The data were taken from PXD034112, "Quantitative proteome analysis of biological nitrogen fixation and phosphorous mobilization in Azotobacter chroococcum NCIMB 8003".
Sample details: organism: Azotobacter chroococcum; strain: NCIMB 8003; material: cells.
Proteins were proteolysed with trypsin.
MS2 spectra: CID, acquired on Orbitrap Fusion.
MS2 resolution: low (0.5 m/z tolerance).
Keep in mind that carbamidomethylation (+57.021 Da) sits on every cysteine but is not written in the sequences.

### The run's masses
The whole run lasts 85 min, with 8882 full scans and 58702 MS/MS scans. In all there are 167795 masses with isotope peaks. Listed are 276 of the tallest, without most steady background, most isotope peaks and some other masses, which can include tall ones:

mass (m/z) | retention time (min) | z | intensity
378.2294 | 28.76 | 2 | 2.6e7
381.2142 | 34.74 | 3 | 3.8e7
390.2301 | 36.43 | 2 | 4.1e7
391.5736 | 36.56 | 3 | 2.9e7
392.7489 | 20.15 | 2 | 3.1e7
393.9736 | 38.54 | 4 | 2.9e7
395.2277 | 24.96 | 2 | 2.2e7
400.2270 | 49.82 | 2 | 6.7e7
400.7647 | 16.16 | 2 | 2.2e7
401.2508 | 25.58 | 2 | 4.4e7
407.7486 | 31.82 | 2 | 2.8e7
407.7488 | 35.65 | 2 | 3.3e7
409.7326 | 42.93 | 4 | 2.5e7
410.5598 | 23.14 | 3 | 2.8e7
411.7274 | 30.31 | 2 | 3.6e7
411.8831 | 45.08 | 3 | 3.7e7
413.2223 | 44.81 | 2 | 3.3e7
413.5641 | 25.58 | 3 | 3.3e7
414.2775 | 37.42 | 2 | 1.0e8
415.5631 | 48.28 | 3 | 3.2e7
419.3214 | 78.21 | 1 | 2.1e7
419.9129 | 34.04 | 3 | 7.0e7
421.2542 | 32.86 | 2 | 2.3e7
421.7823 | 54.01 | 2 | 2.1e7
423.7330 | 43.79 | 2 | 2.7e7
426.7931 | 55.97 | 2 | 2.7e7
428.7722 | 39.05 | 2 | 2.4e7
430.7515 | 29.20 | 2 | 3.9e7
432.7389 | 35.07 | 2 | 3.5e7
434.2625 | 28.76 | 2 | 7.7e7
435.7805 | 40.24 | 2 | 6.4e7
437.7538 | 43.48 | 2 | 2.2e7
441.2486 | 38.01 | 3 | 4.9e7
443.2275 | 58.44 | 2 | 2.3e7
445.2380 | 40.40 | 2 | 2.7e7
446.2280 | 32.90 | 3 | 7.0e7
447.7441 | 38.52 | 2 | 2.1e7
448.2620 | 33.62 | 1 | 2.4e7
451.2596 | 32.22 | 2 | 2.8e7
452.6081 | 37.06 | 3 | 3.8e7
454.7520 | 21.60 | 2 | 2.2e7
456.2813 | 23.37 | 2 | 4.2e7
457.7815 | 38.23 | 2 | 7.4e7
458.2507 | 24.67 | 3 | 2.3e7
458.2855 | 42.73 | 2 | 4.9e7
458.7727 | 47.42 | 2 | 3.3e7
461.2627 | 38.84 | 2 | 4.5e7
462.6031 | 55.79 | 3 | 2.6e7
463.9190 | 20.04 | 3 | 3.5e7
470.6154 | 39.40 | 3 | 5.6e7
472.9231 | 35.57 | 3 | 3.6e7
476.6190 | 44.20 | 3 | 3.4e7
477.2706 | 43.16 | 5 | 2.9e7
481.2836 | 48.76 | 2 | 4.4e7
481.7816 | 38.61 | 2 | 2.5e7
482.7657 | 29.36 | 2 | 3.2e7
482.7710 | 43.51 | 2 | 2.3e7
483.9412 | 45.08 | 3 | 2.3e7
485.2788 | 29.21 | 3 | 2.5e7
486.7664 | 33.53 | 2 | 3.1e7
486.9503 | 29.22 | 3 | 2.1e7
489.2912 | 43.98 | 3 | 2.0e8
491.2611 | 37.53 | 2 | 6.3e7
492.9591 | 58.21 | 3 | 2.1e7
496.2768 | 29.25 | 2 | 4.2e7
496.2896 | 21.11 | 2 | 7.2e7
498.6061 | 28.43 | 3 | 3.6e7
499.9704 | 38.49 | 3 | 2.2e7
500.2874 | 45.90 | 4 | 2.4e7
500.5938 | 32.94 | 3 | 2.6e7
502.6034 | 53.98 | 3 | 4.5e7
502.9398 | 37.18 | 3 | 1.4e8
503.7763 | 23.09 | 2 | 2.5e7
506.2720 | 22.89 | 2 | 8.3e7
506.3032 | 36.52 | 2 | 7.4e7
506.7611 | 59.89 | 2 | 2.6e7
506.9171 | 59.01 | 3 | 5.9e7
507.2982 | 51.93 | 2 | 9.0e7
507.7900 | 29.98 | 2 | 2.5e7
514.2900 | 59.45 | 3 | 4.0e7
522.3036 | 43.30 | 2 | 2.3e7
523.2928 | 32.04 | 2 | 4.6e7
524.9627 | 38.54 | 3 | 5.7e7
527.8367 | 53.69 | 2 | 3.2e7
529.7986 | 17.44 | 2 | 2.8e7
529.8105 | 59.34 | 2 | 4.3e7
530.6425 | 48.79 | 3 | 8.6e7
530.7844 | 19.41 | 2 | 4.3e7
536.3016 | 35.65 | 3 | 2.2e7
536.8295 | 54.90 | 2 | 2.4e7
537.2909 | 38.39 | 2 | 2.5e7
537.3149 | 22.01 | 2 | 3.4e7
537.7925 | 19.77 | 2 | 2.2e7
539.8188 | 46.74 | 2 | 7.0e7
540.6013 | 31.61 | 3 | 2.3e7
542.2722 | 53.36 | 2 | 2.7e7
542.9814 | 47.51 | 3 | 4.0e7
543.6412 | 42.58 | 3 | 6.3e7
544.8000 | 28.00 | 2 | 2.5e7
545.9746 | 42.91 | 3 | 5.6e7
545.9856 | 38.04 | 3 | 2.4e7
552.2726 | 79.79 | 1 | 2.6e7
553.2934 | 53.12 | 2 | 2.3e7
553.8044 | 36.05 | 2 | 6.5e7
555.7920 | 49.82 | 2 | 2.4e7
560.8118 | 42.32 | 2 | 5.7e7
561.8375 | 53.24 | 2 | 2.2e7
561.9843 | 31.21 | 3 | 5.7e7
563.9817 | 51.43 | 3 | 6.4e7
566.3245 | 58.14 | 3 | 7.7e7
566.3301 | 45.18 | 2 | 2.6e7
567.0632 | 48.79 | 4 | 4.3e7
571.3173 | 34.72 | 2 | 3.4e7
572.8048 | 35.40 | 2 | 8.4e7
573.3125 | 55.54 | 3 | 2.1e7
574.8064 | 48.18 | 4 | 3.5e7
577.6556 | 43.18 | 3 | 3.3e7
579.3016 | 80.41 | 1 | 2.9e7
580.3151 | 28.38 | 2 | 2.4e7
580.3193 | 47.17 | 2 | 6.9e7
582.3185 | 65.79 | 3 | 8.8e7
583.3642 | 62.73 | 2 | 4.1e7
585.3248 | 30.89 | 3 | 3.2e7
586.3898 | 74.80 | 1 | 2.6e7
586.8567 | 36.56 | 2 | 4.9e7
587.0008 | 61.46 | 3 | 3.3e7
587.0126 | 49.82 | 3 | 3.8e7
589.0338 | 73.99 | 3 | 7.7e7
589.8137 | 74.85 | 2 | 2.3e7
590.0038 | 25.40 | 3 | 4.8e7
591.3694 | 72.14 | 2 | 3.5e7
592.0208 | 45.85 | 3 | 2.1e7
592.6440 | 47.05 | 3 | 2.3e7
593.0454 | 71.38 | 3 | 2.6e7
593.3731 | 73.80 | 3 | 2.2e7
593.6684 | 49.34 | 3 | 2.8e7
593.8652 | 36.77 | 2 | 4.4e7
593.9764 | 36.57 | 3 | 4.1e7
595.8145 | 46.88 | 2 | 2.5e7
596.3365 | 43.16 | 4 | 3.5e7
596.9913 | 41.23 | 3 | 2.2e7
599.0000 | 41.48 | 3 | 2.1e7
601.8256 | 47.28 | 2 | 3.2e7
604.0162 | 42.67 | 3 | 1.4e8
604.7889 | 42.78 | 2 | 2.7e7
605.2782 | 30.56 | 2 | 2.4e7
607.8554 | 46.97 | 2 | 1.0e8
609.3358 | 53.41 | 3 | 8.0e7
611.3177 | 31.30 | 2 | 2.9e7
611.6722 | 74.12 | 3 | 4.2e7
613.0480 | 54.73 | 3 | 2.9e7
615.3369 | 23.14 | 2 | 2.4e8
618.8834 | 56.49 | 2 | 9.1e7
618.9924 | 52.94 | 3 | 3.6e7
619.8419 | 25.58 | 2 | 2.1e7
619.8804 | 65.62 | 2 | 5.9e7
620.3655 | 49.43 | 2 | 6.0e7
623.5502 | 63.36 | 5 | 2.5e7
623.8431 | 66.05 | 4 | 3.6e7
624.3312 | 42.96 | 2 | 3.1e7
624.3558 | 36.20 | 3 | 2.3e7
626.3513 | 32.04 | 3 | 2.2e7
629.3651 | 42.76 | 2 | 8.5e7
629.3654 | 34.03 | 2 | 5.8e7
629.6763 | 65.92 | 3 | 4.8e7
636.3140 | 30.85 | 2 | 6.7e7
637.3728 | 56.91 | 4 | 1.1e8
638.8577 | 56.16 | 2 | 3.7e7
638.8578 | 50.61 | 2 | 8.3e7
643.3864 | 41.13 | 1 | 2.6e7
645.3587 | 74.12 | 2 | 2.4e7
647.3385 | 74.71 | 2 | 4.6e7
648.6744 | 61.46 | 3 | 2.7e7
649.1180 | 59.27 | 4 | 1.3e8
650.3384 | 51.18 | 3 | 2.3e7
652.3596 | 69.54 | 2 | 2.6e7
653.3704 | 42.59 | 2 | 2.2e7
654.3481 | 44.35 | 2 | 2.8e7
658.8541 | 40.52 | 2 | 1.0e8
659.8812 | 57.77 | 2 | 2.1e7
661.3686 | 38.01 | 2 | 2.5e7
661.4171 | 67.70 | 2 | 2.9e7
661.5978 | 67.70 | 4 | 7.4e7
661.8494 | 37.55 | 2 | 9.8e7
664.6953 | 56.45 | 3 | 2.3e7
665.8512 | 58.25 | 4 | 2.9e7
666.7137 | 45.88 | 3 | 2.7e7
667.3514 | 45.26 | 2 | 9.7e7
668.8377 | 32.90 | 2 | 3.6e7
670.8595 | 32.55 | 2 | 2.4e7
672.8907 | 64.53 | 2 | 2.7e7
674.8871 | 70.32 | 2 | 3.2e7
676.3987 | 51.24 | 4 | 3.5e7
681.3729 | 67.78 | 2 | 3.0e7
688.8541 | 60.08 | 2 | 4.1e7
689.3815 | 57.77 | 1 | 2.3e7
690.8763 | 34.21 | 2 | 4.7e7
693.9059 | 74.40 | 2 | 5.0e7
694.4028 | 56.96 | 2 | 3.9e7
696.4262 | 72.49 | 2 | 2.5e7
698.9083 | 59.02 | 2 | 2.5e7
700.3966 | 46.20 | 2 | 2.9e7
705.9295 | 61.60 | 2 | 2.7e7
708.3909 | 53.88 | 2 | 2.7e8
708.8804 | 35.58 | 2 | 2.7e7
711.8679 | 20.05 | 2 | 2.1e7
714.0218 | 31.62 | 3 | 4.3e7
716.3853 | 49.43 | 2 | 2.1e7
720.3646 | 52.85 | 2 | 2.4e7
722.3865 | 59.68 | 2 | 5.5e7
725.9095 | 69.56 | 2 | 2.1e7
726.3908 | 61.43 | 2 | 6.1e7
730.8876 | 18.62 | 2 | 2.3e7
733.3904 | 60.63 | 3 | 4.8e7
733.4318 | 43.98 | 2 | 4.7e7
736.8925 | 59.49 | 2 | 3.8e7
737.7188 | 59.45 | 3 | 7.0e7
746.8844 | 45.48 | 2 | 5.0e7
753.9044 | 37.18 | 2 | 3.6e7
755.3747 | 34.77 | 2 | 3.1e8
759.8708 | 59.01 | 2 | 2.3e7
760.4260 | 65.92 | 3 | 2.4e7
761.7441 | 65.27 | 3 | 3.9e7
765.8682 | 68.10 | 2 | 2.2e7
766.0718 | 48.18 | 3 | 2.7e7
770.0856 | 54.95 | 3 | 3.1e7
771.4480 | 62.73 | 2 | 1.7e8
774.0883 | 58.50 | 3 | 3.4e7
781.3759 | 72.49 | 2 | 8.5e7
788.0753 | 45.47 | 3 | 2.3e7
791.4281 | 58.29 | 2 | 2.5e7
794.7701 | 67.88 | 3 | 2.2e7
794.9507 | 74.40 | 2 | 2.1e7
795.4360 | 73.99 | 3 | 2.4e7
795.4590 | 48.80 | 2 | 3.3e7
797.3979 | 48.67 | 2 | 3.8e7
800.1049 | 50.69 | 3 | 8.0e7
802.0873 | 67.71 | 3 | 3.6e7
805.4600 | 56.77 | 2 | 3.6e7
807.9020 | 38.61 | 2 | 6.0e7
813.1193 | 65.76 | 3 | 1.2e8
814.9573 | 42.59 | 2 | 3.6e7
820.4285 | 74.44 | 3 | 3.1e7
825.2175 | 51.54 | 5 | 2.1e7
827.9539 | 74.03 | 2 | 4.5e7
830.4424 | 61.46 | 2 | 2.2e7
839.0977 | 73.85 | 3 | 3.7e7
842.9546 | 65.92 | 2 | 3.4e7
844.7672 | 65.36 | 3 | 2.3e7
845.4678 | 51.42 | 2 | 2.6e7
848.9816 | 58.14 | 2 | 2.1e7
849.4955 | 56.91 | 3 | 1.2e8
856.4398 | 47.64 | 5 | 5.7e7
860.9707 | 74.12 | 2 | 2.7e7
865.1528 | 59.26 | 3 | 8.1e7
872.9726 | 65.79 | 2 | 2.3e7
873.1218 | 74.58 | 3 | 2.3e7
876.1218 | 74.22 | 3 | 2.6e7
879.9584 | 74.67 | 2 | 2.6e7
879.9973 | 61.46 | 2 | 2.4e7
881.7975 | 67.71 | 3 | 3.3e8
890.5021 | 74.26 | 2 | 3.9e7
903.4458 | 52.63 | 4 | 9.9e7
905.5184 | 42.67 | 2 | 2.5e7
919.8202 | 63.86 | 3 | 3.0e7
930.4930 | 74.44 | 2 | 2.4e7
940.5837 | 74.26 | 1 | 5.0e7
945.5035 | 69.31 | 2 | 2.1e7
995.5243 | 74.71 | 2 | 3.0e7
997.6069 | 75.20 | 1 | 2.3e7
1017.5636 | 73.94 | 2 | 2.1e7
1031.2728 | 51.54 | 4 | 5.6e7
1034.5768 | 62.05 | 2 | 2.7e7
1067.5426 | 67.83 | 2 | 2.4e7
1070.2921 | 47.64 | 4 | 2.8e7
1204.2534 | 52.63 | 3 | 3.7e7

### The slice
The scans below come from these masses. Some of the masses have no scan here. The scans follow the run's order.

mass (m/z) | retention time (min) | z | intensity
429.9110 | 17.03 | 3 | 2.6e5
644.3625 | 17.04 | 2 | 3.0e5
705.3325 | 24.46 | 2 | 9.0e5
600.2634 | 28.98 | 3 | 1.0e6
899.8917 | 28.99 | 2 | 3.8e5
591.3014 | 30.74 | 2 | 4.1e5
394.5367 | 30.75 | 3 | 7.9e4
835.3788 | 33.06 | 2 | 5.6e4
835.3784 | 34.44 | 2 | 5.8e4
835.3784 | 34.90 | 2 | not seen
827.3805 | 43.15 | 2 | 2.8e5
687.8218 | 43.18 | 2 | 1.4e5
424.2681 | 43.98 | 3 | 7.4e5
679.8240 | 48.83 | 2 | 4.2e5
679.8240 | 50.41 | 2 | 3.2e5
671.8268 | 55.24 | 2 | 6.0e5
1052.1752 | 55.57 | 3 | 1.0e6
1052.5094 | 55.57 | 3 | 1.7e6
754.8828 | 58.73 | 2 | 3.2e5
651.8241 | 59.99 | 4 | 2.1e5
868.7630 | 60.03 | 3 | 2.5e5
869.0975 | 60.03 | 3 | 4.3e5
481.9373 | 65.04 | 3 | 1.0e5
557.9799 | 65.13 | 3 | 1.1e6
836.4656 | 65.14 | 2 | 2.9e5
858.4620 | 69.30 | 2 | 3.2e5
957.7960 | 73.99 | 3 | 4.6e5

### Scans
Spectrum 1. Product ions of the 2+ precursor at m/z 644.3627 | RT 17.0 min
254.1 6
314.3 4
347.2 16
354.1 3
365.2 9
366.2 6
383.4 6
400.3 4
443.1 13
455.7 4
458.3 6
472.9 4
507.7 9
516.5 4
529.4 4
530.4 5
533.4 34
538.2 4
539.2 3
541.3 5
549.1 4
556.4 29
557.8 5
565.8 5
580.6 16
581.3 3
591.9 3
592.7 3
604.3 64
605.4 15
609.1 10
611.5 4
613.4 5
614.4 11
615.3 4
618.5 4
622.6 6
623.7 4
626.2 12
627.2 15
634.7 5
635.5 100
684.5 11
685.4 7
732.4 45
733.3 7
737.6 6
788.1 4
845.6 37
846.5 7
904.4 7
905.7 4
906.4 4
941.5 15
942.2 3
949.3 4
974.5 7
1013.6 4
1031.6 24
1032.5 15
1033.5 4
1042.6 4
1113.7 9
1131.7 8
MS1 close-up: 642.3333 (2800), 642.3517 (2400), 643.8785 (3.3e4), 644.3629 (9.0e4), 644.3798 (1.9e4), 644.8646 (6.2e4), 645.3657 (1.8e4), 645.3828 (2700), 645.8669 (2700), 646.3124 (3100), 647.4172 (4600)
Matched peaks: b4 = 314.3; y3 = 347.2; b5 = 443.1; y4-18 = 458.3; y5 = 533.4; b6-18 = 538.2; b6 = 556.4; y11^2 = 580.6; y6 = 604.3; y6 iso1 = 605.4; y12^2 = 609.1; prec-18^2 = 635.5; b7 = 684.5; y7 = 732.4; y7 iso1 = 733.3; b8-18 = 737.6; y8 = 845.6; y8 iso1 = 846.5; b10 = 941.5; y9 = 974.5; y10-18 = 1013.6; y10 = 1031.6; y10 iso1 = 1032.5; b11 = 1042.6; b12 = 1113.7
Suggested sequence: AGKGELKAGETAR (very strong, 99%)

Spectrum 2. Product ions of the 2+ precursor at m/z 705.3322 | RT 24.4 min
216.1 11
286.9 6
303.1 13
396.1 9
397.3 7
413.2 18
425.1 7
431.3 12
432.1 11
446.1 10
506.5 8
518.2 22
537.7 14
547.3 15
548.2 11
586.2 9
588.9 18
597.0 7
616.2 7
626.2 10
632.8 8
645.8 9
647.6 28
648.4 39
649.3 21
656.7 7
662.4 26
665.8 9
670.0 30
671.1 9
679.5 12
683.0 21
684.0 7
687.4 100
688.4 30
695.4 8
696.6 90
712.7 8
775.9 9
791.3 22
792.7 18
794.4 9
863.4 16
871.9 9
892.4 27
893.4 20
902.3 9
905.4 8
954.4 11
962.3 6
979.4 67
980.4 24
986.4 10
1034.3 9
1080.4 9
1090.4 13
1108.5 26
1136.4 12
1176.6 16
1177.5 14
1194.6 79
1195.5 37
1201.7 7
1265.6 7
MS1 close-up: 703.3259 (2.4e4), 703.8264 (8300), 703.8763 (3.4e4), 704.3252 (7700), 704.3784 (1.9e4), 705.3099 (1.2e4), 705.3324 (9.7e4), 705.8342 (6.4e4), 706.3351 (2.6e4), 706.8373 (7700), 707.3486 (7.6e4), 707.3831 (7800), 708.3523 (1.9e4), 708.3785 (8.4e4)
Matched peaks: b2 = 216.1; b3 = 303.1; y7^2 = 396.1; b4-18 = 413.2; b4 = 431.3; y4 = 446.1; b5 = 518.2; y5 = 547.3; y6 = 662.4; prec-18^2 = 696.6; y7 = 791.3; b8 = 863.4; y8 = 892.4; y9-17 = 962.3; y9 = 979.4; y9 iso1 = 980.4; y10-17 = 1090.4; y11 = 1194.6; y11 iso1 = 1195.5
Suggested sequence: SQSQSTEDTDLAK (very strong, 99%)

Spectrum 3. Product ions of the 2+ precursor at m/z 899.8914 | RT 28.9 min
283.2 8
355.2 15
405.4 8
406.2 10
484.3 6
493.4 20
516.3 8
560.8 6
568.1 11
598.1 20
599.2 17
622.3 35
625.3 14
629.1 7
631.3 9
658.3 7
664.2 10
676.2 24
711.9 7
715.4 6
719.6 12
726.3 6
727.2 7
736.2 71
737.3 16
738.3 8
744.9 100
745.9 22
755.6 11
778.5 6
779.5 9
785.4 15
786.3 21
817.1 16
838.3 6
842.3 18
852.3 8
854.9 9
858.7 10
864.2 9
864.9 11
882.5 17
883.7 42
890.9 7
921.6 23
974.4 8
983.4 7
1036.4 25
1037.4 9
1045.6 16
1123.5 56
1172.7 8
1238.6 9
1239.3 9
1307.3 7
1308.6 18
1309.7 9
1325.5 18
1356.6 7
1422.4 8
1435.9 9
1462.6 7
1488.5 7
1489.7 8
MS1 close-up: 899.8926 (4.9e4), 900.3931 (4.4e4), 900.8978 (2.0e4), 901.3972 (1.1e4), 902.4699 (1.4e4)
Matched peaks: a2 = 283.2; y4 = 406.2; y5 = 493.4; y6 = 622.3; b5-18 = 658.3; b5 = 676.2; y7 = 736.2; y7 iso1 = 737.3; y14^2 = 744.9; y8 = 864.2; prec-18^2 = 890.9; y9 = 921.6; y10 = 1036.4; y10 iso1 = 1037.4; b9-18 = 1045.6; y11 = 1123.5; y12 = 1238.6; y13-17 = 1308.6; y13-17 iso1 = 1309.7; y13 = 1325.5; b13-18 = 1462.6; y14 = 1488.5
Suggested sequence: YFYSDSDGKNESSSGR (very strong, 99%)

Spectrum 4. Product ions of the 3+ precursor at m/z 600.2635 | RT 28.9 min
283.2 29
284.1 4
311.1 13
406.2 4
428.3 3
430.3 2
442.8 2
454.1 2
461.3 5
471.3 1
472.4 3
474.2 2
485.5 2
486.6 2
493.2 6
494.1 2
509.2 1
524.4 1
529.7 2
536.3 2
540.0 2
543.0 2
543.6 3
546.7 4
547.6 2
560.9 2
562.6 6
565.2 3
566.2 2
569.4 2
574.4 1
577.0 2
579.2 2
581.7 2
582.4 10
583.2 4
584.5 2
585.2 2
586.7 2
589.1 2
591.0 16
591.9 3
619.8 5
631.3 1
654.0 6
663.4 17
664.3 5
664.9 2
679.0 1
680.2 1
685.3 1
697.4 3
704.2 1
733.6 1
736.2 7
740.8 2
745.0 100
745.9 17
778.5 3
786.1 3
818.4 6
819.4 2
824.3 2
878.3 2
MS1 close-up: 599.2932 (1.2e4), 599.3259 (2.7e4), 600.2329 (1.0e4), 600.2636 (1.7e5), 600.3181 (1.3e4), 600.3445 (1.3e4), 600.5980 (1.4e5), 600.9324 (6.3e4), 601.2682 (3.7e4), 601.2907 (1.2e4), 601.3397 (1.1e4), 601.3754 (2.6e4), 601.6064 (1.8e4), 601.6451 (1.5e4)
The same neutral mass as scan 3, in a different charge state and at about the same time. Recurring here: scan 3's y4, y5 and y14^2.
Matched peaks: b2 = 311.1; y4 = 406.2; y9^2 = 461.3; b3 = 474.2; y5 = 493.2; y5 iso1 = 494.1; y12^2 = 619.8; y13^2 = 663.4; b12^2 = 697.4; y14^2 = 745.0; y15^2 = 818.4
Suggested sequence: YFYSDSDGKNESSSGR (very strong, 99%)

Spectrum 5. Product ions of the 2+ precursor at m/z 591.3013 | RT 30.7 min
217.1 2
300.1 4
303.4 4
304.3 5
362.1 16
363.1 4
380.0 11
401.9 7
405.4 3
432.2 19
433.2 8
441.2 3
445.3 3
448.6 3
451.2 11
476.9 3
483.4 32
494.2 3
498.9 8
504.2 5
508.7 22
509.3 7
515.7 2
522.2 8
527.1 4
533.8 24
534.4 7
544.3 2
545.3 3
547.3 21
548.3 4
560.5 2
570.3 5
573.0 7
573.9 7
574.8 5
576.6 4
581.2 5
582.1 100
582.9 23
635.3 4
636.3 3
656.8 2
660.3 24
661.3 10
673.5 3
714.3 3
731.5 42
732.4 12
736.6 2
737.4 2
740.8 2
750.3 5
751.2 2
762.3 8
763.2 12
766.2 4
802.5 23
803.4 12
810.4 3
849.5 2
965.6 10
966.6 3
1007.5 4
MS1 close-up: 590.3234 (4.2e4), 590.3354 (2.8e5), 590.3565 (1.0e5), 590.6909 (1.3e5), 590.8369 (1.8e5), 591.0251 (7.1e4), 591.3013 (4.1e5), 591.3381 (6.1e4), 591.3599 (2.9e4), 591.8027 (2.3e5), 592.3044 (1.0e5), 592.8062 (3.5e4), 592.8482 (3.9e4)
Matched peaks: b2 = 217.1; y2 = 304.3; b3-18 = 362.1; b3-18 iso1 = 363.1; b3 = 380.0; y3 = 432.2; b4 = 451.2; y8^2 = 483.4; a5 = 494.2; b5-18 = 504.2; b5 = 522.2; y9^2 = 533.8; y4 = 547.3; y4 iso1 = 548.3; prec-18^2 = 582.1; b6 = 635.3; y5 = 660.3; y5 iso1 = 661.3; y6-17 = 714.3; y6 = 731.5; y6 iso1 = 732.4; b7 = 750.3; b7 iso1 = 751.2; y7 = 802.5; y7 iso1 = 803.4; y8 = 965.6; y8 iso1 = 966.6; b9 = 1007.5
Suggested sequence: DTYAALDKER (very strong, 99%)

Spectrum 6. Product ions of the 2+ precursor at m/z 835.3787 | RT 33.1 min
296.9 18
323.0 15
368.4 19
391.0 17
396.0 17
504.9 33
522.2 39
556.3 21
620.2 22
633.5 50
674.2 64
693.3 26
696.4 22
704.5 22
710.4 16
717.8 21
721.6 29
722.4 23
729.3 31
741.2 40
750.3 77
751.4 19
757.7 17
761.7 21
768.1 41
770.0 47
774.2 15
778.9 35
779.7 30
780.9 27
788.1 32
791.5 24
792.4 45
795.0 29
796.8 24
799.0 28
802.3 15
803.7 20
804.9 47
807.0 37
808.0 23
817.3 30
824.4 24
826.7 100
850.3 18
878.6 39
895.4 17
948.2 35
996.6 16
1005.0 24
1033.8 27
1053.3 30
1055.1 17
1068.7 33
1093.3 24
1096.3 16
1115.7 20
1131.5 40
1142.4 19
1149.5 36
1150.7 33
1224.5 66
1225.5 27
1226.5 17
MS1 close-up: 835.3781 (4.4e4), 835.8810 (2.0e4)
Matched peaks: b7-18 = 556.3; a8 = 693.3; y7 = 750.3; y7 iso1 = 751.4; b9 = 792.4; y16^2 = 807.0; prec-18^2 = 826.7; y8 = 878.6; b12-18 = 1131.5; b12 = 1149.5; b12 iso1 = 1150.7; y12 = 1224.5; y12 iso1 = 1225.5
Suggested sequence: GMGSLGAM[+15.9949]AQTQGSSDR (very strong, 99%)

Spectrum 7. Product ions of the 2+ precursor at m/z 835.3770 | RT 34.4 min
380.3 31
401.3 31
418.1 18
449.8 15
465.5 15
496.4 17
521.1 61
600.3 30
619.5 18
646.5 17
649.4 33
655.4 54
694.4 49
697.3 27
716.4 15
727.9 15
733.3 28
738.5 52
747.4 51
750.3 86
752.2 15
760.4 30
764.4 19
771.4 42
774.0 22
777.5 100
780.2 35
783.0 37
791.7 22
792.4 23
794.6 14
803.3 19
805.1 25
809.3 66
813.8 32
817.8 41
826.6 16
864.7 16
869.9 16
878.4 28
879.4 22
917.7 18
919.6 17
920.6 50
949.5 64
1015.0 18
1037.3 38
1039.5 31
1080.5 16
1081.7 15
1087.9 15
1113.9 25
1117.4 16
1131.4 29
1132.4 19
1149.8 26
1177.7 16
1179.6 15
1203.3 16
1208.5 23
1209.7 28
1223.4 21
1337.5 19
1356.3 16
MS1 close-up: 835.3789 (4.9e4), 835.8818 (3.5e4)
The same precursor as scan 6. A modification may sit on another residue here, which would move the fragments between the two sites. Recurring here: scan 6's b9, y7 and y8.
Matched peaks: y5 = 521.1; y6 = 649.4; y7-17 or y15^2 = 733.3; y7 = 750.3; b9 = 792.4; prec-18^2 = 826.6; y8 = 878.4; b10 = 920.6; y9 = 949.5; y10 = 1080.5; b12-18 = 1131.4; b12-18 iso1 = 1132.4; y12 = 1208.5
Suggested sequence: GM[+15.9949]GSLGAMAQTQGSSDR (strong, 90%); or GMGSLGAM[+15.9949]AQTQGSSDR (very weak, 5%)

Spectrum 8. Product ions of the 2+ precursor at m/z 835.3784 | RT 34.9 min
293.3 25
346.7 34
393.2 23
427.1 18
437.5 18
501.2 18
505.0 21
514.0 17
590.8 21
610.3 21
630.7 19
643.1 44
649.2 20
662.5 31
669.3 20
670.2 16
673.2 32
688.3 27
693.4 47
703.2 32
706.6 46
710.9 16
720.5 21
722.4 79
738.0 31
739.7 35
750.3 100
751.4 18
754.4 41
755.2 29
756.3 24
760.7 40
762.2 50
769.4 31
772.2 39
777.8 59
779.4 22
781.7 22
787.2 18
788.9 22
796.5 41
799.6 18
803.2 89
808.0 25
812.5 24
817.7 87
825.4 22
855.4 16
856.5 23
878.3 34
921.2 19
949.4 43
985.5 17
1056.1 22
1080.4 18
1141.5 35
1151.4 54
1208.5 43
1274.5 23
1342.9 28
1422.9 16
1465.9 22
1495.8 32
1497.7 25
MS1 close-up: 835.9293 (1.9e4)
The same precursor as scan 7. Recurring here: scan 7's y6, y7, y8, y9, y10 and y12.
Matched peaks: b6-18 = 501.2; y6 = 649.2; b8-18 = 703.2; y7 = 750.3; y7 iso1 = 751.4; y8 = 878.3; y9 = 949.4; y10 = 1080.4; y11 = 1151.4; y12 = 1208.5
Suggested sequence: GM[+15.9949]GSLGAMAQTQGSSDR (very strong, 98%)

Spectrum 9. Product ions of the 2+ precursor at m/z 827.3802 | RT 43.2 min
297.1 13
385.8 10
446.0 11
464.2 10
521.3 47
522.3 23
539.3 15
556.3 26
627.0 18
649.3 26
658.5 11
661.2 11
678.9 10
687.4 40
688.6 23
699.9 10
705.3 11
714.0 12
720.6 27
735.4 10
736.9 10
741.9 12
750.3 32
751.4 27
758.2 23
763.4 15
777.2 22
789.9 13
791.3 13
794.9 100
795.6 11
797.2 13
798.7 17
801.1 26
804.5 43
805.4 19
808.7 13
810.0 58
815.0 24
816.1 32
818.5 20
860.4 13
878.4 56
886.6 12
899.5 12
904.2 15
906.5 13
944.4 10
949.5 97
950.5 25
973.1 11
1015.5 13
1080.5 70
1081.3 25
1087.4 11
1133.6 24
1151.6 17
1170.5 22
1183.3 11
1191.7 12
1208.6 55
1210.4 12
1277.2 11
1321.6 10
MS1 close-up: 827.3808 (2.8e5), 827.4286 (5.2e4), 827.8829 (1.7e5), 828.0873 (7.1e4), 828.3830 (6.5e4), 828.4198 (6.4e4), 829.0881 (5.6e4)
Relative to scan 7, this peptide measures about 15.99 Da lighter. Recurring here: scan 7's y5, y6, y7, y8, y9, y10 and y12.
Matched peaks: y4 = 464.2; y5 = 521.3; b7-18 = 556.3; y6 = 649.3; b8-18 = 687.4; b8-18 iso1 = 688.6; b8 = 705.3; y7 = 750.3; prec-18^2 = 818.5; y8-18 = 860.4; y8 = 878.4; y9 = 949.5; y9 iso1 = 950.5; y10 = 1080.5; b12 = 1133.6; y11 = 1151.6; y12 = 1208.6; y13 = 1321.6
Suggested sequence: GMGSLGAMAQTQGSSDR (very strong, 99%)

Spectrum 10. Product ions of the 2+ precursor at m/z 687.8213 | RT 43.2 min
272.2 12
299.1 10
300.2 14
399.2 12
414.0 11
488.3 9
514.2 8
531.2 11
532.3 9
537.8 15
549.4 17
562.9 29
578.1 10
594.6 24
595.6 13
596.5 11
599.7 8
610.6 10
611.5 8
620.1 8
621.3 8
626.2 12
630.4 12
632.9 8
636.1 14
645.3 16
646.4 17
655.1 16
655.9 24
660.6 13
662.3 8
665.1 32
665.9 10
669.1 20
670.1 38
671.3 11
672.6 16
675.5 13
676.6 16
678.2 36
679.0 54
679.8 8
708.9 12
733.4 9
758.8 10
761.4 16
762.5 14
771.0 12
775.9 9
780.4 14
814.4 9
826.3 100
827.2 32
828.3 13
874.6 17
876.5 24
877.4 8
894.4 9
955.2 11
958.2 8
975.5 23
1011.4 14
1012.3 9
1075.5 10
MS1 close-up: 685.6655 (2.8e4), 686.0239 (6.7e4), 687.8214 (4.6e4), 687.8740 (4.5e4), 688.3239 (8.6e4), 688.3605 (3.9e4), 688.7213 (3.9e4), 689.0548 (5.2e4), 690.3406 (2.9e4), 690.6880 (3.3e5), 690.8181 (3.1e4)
Matched peaks: y2 = 272.2; b5-18 = 531.2; b5 = 549.4; y9^2 = 562.9; b6 = 646.4; prec-18^2 = 679.0; y6 = 826.3; y6 iso1 = 827.2; y8 = 1011.4; y8 iso1 = 1012.3
Suggested sequence: YSLGQPM[+15.9949]M[+15.9949]YPR (strong, 95%)

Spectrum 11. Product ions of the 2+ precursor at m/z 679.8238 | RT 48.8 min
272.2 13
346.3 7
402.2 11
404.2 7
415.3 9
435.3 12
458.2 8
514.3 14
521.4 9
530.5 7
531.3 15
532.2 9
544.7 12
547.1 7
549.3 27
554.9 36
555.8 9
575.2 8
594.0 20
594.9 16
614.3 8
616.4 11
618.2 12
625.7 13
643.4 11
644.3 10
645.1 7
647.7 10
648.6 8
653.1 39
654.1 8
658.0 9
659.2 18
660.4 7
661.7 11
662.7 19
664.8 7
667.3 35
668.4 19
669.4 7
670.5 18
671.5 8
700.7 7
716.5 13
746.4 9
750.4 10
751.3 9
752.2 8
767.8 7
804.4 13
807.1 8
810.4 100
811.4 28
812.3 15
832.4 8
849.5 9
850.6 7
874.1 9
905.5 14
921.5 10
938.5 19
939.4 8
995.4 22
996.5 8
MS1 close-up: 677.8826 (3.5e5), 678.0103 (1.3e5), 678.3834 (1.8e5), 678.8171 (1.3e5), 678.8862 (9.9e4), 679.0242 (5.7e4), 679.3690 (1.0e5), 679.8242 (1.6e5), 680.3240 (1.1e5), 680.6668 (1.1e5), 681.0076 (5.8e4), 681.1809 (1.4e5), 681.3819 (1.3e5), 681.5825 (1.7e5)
Relative to scan 10, the neutral mass is about 15.99 Da lighter. Shared peaks include scan 10's b5 and y2. Moved by the same mass, divided by the ion's charge: scan 10's y6 to 810.4, y8 to 995.4, y9^2 to 554.9.
Matched peaks: y2 = 272.2; b3-18 = 346.3; b4-17 = 404.2; y3 = 435.3; a5 = 521.4; b5-18 = 531.3; b5 = 549.3; y9^2 = 554.9; y6 = 810.4; y6 iso1 = 811.4; y7-17 = 921.5; y7 = 938.5; y7 iso1 = 939.4; y8 = 995.4; y8 iso1 = 996.5
Suggested sequence: YSLGQPMM[+15.9949]YPR (weak, 55%); or YSLGQPM[+15.9949]MYPR (weak, 45%)

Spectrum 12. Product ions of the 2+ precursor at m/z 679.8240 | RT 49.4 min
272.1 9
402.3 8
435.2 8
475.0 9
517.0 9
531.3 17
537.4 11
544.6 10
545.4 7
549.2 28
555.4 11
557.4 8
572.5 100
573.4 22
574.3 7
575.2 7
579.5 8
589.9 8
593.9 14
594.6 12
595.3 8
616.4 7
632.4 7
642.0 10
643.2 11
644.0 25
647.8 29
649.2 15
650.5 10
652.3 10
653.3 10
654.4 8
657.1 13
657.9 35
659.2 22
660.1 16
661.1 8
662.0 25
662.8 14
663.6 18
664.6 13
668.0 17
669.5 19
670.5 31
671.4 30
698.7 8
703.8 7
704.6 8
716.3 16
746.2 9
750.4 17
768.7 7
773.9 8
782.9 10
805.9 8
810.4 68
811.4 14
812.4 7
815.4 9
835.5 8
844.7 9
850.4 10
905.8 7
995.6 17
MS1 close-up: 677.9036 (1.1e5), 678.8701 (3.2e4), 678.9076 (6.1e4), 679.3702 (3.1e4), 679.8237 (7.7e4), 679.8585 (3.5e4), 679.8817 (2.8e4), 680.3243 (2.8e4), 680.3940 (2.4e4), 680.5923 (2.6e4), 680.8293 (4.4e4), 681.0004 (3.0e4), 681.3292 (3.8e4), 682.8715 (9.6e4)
Compared with scan 10, the neutral mass is about 15.99 Da lighter. Recurring here: scan 10's b5 and y2. Shifted by that mass: scan 10's y6 to 810.4, y8 to 995.6.
Matched peaks: y2 = 272.1; y3 = 435.2; b5-18 = 531.3; b5 = 549.2; prec-18^2 = 670.5; y6 = 810.4; y6 iso1 = 811.4; y8 = 995.6
Suggested sequence: YSLGQPMM[+15.9949]YPR (weak, 50%); or YSLGQPM[+15.9949]MYPR (weak, 40%)

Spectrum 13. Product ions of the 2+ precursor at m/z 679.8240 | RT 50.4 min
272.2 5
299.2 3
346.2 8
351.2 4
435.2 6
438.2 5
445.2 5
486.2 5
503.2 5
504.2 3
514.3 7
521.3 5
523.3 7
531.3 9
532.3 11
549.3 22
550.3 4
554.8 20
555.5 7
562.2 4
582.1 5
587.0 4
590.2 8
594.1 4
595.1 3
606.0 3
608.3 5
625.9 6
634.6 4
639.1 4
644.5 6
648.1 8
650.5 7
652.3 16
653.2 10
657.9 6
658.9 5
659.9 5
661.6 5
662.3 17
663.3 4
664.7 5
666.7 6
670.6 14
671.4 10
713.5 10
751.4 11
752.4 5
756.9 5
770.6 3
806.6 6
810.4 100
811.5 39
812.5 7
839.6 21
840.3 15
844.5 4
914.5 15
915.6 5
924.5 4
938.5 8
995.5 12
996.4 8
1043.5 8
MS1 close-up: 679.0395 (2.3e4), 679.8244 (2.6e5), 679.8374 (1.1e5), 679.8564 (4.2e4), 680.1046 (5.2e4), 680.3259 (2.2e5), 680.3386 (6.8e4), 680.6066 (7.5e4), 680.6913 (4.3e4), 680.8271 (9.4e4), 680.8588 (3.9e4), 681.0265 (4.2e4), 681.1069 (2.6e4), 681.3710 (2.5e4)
Relative to scan 10, the neutral mass is about 15.99 Da lighter. Recurring here: that scan's b5 and y2. Shifted by that mass, divided by the ion's charge: scan 10's y6 to 810.4, y8 to 995.5, y9^2 to 554.8.
Matched peaks: y2 = 272.2; b3-18 = 346.2; y3 = 435.2; b5-18 = 531.3; b5-17 = 532.3; b5 = 549.3; b5 iso1 = 550.3; y9^2 = 554.8; y5 = 713.5; y6 = 810.4; y6 iso1 = 811.5; b8 = 924.5; y7 = 938.5; y8 = 995.5; y8 iso1 = 996.4
Suggested sequence: YSLGQPMM[+15.9949]YPR (strong, 85%); or YSLGQPM[+15.9949]MYPR (very weak, 15%)

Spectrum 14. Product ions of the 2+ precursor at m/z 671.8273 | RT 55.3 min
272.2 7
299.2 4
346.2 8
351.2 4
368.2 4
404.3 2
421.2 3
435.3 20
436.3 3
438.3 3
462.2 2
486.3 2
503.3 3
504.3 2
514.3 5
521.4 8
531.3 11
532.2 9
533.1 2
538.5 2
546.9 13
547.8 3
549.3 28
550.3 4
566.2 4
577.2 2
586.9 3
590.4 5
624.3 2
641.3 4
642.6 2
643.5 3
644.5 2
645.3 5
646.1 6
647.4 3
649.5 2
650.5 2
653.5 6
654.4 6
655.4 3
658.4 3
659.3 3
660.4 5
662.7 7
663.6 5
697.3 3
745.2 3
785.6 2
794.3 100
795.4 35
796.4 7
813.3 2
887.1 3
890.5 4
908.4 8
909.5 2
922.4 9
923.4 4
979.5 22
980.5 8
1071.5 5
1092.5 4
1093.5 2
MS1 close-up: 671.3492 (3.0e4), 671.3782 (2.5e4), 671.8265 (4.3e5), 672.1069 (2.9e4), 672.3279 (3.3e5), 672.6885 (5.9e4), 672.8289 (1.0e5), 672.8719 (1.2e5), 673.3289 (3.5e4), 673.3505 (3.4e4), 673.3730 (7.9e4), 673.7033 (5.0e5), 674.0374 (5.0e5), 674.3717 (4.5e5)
Compared with scan 13, this peptide measures about 15.99 Da lighter. The peaks in common include that scan's b5, y2 and y3. Moved by the same mass: scan 13's b8 to 908.4, y5 to 697.3, y6 to 794.3, y7 to 922.4, y8 to 979.5.
Matched peaks: y2 = 272.2; b3-18 = 346.2; b4 = 421.2; y3 = 435.3; y3 iso1 = 436.3; a5 = 521.4; b5-18 = 531.3; y9^2 = 546.9; b5 = 549.3; b5 iso1 = 550.3; y4 = 566.2; y5 = 697.3; y6 = 794.3; y6 iso1 = 795.4; b8 = 908.4; b8 iso1 = 909.5; y7 = 922.4; y7 iso1 = 923.4; y8 = 979.5; y8 iso1 = 980.5; b9 = 1071.5; y9 = 1092.5; y9 iso1 = 1093.5
Suggested sequence: YSLGQPMMYPR (very strong, 99%)

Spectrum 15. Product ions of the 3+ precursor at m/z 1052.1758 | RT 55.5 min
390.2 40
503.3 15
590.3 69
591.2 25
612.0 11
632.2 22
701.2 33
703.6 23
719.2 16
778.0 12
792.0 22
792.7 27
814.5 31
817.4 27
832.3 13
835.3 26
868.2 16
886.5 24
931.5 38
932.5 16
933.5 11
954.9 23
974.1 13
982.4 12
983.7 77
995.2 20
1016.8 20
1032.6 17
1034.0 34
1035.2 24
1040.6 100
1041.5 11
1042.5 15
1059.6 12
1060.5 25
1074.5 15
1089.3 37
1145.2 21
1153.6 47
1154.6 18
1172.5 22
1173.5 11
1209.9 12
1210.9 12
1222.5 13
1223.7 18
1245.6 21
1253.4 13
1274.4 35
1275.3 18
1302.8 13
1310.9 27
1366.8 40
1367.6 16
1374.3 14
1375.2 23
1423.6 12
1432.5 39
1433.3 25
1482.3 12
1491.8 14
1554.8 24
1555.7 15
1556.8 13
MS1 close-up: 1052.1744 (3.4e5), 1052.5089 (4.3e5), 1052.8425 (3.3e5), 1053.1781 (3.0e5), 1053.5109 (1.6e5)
Matched peaks: y3 = 390.2; y4 = 503.3; y5 = 590.3; y5 iso1 = 591.2; y10^2 = 612.0; b6-17 = 719.2; y14^2 = 778.0; b14-18^2 = 792.0; y7 = 817.4; b7-17 = 832.3; y15^2 or b15-18^2 = 835.3; y8 = 931.5; y8 iso1 = 932.5; y17^2 = 954.9; y18-18^2 = 974.1; y19^2 = 1032.6; y9-17 = 1042.5; y9 = 1059.6; b9-17 = 1074.5; y20^2 = 1089.3; y21^2 = 1153.6; b10-18 = 1172.5; b10-18 iso1 = 1173.5; y10 = 1222.5; y24^2 = 1310.9; y12 = 1366.8; y12 iso1 = 1367.6; b25-18^2 = 1374.3; y26^2 = 1432.5; y14 = 1554.8; y14 iso1 = 1555.7
Suggested sequence: QYDQNSIEIVGHTDSTGSYQNNLSLSQR (very strong, 99%)

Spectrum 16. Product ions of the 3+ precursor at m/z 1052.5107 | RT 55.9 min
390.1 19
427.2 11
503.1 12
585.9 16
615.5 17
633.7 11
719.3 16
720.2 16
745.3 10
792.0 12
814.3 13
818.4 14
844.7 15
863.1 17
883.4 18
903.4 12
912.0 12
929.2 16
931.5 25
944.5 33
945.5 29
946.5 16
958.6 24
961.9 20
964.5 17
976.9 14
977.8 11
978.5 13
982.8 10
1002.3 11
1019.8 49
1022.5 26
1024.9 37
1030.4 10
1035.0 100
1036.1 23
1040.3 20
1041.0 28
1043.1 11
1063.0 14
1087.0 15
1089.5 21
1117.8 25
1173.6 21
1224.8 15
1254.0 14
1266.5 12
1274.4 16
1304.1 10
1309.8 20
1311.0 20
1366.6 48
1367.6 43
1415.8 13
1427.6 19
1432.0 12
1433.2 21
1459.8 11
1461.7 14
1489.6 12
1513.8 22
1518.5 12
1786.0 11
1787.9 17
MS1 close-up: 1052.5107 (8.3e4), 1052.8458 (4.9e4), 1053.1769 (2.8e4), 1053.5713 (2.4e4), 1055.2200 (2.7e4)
Matched peaks: y3 = 390.1; y4 = 503.1; b6-17 = 719.3; b14-18^2 = 792.0; b15^2 = 844.7; y8 = 931.5; b8 = 978.5; b10-17 = 1173.6; y23^2 = 1254.0; y11 = 1309.8; y24^2 = 1311.0; y12 = 1366.6; y12 iso1 = 1367.6; y26^2 = 1432.0; y27^2 = 1513.8
Suggested sequence: QYDQNSIEIVGHTDSTGSYQNNLSLSQR as its M+1 isotope (strong, 90%)

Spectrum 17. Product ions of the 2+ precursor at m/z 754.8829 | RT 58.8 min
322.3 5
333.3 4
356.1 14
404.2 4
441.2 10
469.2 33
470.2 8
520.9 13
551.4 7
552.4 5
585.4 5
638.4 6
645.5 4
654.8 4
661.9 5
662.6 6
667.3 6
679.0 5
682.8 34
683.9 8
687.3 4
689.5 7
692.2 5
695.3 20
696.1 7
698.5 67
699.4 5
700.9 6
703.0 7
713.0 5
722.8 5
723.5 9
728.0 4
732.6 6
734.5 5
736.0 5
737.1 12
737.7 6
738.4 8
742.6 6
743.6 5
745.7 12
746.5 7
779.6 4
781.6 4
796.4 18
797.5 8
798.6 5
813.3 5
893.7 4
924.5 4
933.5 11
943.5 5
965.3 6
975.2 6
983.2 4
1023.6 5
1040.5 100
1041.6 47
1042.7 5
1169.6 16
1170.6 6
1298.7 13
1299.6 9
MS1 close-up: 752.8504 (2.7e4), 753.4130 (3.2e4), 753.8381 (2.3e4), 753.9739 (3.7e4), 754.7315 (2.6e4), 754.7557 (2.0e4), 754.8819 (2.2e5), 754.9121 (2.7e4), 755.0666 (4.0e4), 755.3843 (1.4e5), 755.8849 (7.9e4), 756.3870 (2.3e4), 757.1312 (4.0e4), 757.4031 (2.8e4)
Matched peaks: b3-18 = 322.3; y3 = 333.3; y4 = 404.2; a4 = 441.2; b4 = 469.2; b4 iso1 = 470.2; y10^2 = 520.9; y5 = 551.4; y11^2 = 585.4; y6 = 638.4; b6-18 or y7 = 695.3; y13^2 = 698.5; prec-18^2 = 745.7; y8 = 796.4; y8 iso1 = 797.5; y9 = 943.5; y10 = 1040.5; y10 iso1 = 1041.6; y11 = 1169.6; y11 iso1 = 1170.6; y12 = 1298.7; y12 iso1 = 1299.6
Suggested sequence: LPEEPFTGSFAASR (very strong, 99%)

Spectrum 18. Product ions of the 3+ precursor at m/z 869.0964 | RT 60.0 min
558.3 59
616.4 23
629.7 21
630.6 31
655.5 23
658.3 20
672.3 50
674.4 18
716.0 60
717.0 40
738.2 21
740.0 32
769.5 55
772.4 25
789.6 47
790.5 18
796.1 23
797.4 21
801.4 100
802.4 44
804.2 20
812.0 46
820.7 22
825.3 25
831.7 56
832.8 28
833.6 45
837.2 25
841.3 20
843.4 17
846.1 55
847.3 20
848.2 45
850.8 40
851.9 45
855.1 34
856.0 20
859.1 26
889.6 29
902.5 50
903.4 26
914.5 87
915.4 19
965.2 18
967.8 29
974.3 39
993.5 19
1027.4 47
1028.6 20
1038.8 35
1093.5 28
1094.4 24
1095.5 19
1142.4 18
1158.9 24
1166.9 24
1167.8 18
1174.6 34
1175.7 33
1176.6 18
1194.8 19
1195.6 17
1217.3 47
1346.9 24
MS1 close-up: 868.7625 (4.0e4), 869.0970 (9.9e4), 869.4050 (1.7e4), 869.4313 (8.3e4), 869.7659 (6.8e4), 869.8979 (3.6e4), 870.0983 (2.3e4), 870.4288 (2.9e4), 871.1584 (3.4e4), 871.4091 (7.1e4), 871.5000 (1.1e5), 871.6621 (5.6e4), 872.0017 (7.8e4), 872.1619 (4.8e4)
Matched peaks: y5 = 558.3; b11^2 = 629.7; b6 or b12^2 = 658.3; y6 = 672.3; b13^2 = 716.0; b14^2 = 789.6; y7 = 801.4; y7 iso1 = 802.4; b15^2 = 846.1; b16^2 = 902.5; y8 = 914.5; y8 iso1 = 915.4; b9 or y17^2 = 974.3; y9 = 1027.4; y18^2 = 1038.8; b10-18 or y19-18^2 = 1093.5; y20^2 = 1166.9; y10 = 1174.6
Suggested sequence: TAVEQEMGKHFGDFLLENPNEAK as its M+1 isotope (moderate, 80%); or TAVEQ[+0.9840]EMGKHFGDFLLENPNEAK (very weak, 20%)

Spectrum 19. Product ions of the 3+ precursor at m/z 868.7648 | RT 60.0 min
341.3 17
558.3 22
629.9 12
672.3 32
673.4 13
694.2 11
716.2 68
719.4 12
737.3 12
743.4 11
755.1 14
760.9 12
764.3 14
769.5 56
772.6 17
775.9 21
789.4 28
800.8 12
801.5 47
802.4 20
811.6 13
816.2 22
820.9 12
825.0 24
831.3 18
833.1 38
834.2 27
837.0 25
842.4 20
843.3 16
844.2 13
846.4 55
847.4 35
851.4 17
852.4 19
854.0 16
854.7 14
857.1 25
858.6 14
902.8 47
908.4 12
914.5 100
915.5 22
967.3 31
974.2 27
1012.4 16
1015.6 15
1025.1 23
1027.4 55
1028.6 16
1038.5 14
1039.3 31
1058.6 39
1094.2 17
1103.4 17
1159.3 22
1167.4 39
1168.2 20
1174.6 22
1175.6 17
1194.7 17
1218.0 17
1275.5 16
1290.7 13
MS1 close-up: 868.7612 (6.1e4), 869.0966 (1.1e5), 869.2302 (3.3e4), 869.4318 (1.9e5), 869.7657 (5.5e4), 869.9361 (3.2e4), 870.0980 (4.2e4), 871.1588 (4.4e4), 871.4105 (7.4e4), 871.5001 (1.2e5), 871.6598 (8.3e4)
Matched peaks: y5 = 558.3; b11^2 = 629.9; y6 = 672.3; y6 iso1 = 673.4; b13^2 = 716.2; b7 or b14^2 = 789.4; y7 = 801.5; y7 iso1 = 802.4; y14^2 = 816.2; b15-18^2 = 837.0; b8 = 846.4; b8 iso1 = 847.4; b16^2 = 902.8; y16^2 = 908.4; y8 = 914.5; y8 iso1 = 915.5; b17^2 = 967.3; y17^2 = 974.2; y9 = 1027.4; y9 iso1 = 1028.6; y18^2 = 1038.5; y20^2 = 1167.4; y10 = 1174.6; y10 iso1 = 1175.6
Suggested sequence: TAVEQEMGKHFGDFLLENPNEAK (very strong, 99%)

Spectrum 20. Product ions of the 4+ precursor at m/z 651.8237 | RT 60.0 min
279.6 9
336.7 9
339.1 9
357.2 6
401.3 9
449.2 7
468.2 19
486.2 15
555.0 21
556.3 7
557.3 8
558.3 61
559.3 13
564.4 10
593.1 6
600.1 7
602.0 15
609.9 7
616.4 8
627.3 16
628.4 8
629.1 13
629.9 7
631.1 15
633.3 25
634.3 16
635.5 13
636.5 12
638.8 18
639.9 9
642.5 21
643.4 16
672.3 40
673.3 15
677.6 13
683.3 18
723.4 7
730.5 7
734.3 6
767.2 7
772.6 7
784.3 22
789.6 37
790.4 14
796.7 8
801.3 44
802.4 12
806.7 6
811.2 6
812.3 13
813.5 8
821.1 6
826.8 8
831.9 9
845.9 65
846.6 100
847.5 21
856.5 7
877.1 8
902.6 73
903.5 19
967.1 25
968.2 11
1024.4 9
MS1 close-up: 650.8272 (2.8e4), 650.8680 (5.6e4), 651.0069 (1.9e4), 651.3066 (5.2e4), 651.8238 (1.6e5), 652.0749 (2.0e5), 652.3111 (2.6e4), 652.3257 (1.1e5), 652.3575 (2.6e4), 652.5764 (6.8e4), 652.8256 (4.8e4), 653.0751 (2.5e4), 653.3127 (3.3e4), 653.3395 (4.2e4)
The same neutral mass as scan 19, in a different charge state and at about the same time. Recurring here: scan 19's b16^2, b17^2, y5, y6 and y7.
Matched peaks: y6^2 = 336.7; b4 = 401.3; b10^2 = 556.3; y5 = 558.3; y5 iso1 = 559.3; y6 = 672.3; y6 iso1 = 673.3; b18^3 = 683.3; y7-17 = 784.3; b14^2 = 789.6; y7 = 801.3; y7 iso1 = 802.4; b15^2 = 845.9; b16^2 = 902.6; b17^2 = 967.1; b18^2 = 1024.4
Suggested sequence: TAVEQEMGKHFGDFLLENPNEAK (very strong, 99%)

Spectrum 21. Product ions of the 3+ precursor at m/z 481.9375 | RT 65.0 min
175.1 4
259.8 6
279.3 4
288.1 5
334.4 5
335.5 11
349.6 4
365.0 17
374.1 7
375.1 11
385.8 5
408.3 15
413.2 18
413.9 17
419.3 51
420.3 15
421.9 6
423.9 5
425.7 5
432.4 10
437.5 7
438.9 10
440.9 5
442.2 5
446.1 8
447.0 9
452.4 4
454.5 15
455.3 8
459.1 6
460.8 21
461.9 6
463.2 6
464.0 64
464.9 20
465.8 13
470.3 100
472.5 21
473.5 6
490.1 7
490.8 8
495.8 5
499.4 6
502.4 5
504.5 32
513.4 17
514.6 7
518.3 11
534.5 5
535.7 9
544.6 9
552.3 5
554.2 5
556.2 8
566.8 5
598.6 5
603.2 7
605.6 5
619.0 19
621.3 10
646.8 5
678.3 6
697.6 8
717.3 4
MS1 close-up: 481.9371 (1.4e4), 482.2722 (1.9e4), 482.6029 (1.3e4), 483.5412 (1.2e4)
Matched peaks: y1 = 175.1; b7^2 = 413.2; y3 = 419.3; y3 iso1 = 420.3; b8^2 = 464.0; b9-18^2 = 504.5; b9^2 = 513.4; y4 = 518.3; y9^2 or a5 = 556.2
Suggested sequence: ADFHLIQTVMLR (very strong, 99%)

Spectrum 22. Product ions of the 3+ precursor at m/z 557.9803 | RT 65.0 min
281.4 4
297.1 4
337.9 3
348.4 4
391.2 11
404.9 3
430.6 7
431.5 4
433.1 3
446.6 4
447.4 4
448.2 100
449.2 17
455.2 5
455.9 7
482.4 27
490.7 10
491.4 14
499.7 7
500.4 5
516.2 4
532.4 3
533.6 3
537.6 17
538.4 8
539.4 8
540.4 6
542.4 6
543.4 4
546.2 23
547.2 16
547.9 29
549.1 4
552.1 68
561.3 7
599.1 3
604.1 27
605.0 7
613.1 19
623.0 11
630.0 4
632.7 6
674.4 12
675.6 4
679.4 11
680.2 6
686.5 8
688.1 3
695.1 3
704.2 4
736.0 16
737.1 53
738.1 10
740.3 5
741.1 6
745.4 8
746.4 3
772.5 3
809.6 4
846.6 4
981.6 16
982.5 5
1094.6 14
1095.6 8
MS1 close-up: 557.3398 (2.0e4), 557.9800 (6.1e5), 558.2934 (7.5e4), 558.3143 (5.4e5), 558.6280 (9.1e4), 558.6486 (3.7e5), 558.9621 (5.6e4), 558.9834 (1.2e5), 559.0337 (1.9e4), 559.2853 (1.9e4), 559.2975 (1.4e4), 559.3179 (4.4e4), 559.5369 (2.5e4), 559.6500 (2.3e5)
Matched peaks: b3-18 = 297.1; y3 = 391.2; y4 = 448.2; y4 iso1 = 449.2; b9-18^2 = 490.7; prec-18^3 = 552.1; y5 = 561.3; b11-18^2 = 604.1; b11^2 = 613.1; y11^2 = 623.0; y6 = 674.4; y6 iso1 = 675.6; y12^2 = 679.4; y13^2 = 737.1; y7 = 745.4; y7 iso1 = 746.4; y14^2 = 772.5; y8 = 846.6; b10-17 = 1094.6; b10-17 iso1 = 1095.6
Suggested sequence: QADIERLTALLGSER (very strong, 99%)

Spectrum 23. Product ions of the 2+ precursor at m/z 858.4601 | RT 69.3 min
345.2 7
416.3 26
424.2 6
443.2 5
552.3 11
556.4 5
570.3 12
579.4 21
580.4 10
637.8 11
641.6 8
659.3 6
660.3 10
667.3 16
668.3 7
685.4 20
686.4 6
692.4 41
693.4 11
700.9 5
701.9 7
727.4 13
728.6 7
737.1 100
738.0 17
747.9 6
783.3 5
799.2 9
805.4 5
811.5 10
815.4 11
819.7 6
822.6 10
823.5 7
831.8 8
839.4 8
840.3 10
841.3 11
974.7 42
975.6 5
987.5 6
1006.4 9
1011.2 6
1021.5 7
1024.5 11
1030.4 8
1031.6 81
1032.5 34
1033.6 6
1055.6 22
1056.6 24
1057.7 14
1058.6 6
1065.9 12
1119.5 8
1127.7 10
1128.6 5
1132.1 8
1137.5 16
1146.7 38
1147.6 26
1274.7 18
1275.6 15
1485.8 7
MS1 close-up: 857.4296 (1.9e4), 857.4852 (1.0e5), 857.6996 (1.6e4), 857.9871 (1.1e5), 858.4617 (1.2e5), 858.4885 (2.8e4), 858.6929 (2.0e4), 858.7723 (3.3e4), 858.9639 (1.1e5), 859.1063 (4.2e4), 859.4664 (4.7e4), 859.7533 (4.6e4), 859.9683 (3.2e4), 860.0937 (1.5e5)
Matched peaks: y3 = 345.2; y4 = 416.3; b4-18 = 424.2; b5-18 = 552.3; b5 = 570.3; y5 = 579.4; y5 iso1 = 580.4; y11^2 = 637.8; b6-18 = 667.3; b6 = 685.4; b6 iso1 = 686.4; y6 = 692.4; y6 iso1 = 693.4; y12^2 = 701.9; y7 = 805.4; b9-18 = 1006.4; b9 = 1024.5; y9 = 1031.6; y9 iso1 = 1032.5; b10-18 = 1119.5; b10 = 1137.5; y10 = 1146.7; y10 iso1 = 1147.6; y11 = 1274.7; y11 iso1 = 1275.6
Suggested sequence: ELAQQDPEILYALGR (very strong, 99%)

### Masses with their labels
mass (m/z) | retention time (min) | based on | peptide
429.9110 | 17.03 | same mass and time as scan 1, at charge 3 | AGKGELKAGETAR
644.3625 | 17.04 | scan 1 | AGKGELKAGETAR
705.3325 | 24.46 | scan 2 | SQSQSTEDTDLAK
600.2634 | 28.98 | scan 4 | YFYSDSDGKNESSSGR
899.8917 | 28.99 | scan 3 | YFYSDSDGKNESSSGR
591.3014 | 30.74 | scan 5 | DTYAALDKER
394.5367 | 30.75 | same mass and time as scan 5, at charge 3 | DTYAALDKER
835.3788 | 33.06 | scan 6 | GMGSLGAM[+15.9949]AQTQGSSDR
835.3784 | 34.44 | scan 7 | GM[+15.9949]GSLGAMAQTQGSSDR (site uncertain)
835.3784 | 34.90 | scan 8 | GM[+15.9949]GSLGAMAQTQGSSDR
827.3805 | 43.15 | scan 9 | GMGSLGAMAQTQGSSDR
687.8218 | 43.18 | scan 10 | YSLGQPM[+15.9949]M[+15.9949]YPR
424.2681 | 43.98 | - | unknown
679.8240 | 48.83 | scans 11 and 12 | YSLGQPMM[+15.9949]YPR (site uncertain)
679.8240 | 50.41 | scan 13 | YSLGQPMM[+15.9949]YPR (site uncertain)
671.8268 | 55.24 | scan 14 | YSLGQPMMYPR
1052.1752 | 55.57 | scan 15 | QYDQNSIEIVGHTDSTGSYQNNLSLSQR
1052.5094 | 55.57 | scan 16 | QYDQNSIEIVGHTDSTGSYQNNLSLSQR as its M+1 isotope
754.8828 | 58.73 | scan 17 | LPEEPFTGSFAASR
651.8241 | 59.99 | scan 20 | TAVEQEMGKHFGDFLLENPNEAK
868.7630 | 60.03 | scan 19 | TAVEQEMGKHFGDFLLENPNEAK
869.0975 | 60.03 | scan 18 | TAVEQEMGKHFGDFLLENPNEAK as its M+1 isotope (uncertain)
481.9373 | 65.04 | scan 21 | ADFHLIQTVMLR
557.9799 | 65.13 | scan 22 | QADIERLTALLGSER
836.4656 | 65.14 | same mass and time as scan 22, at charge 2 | QADIERLTALLGSER
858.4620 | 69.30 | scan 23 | ELAQQDPEILYALGR
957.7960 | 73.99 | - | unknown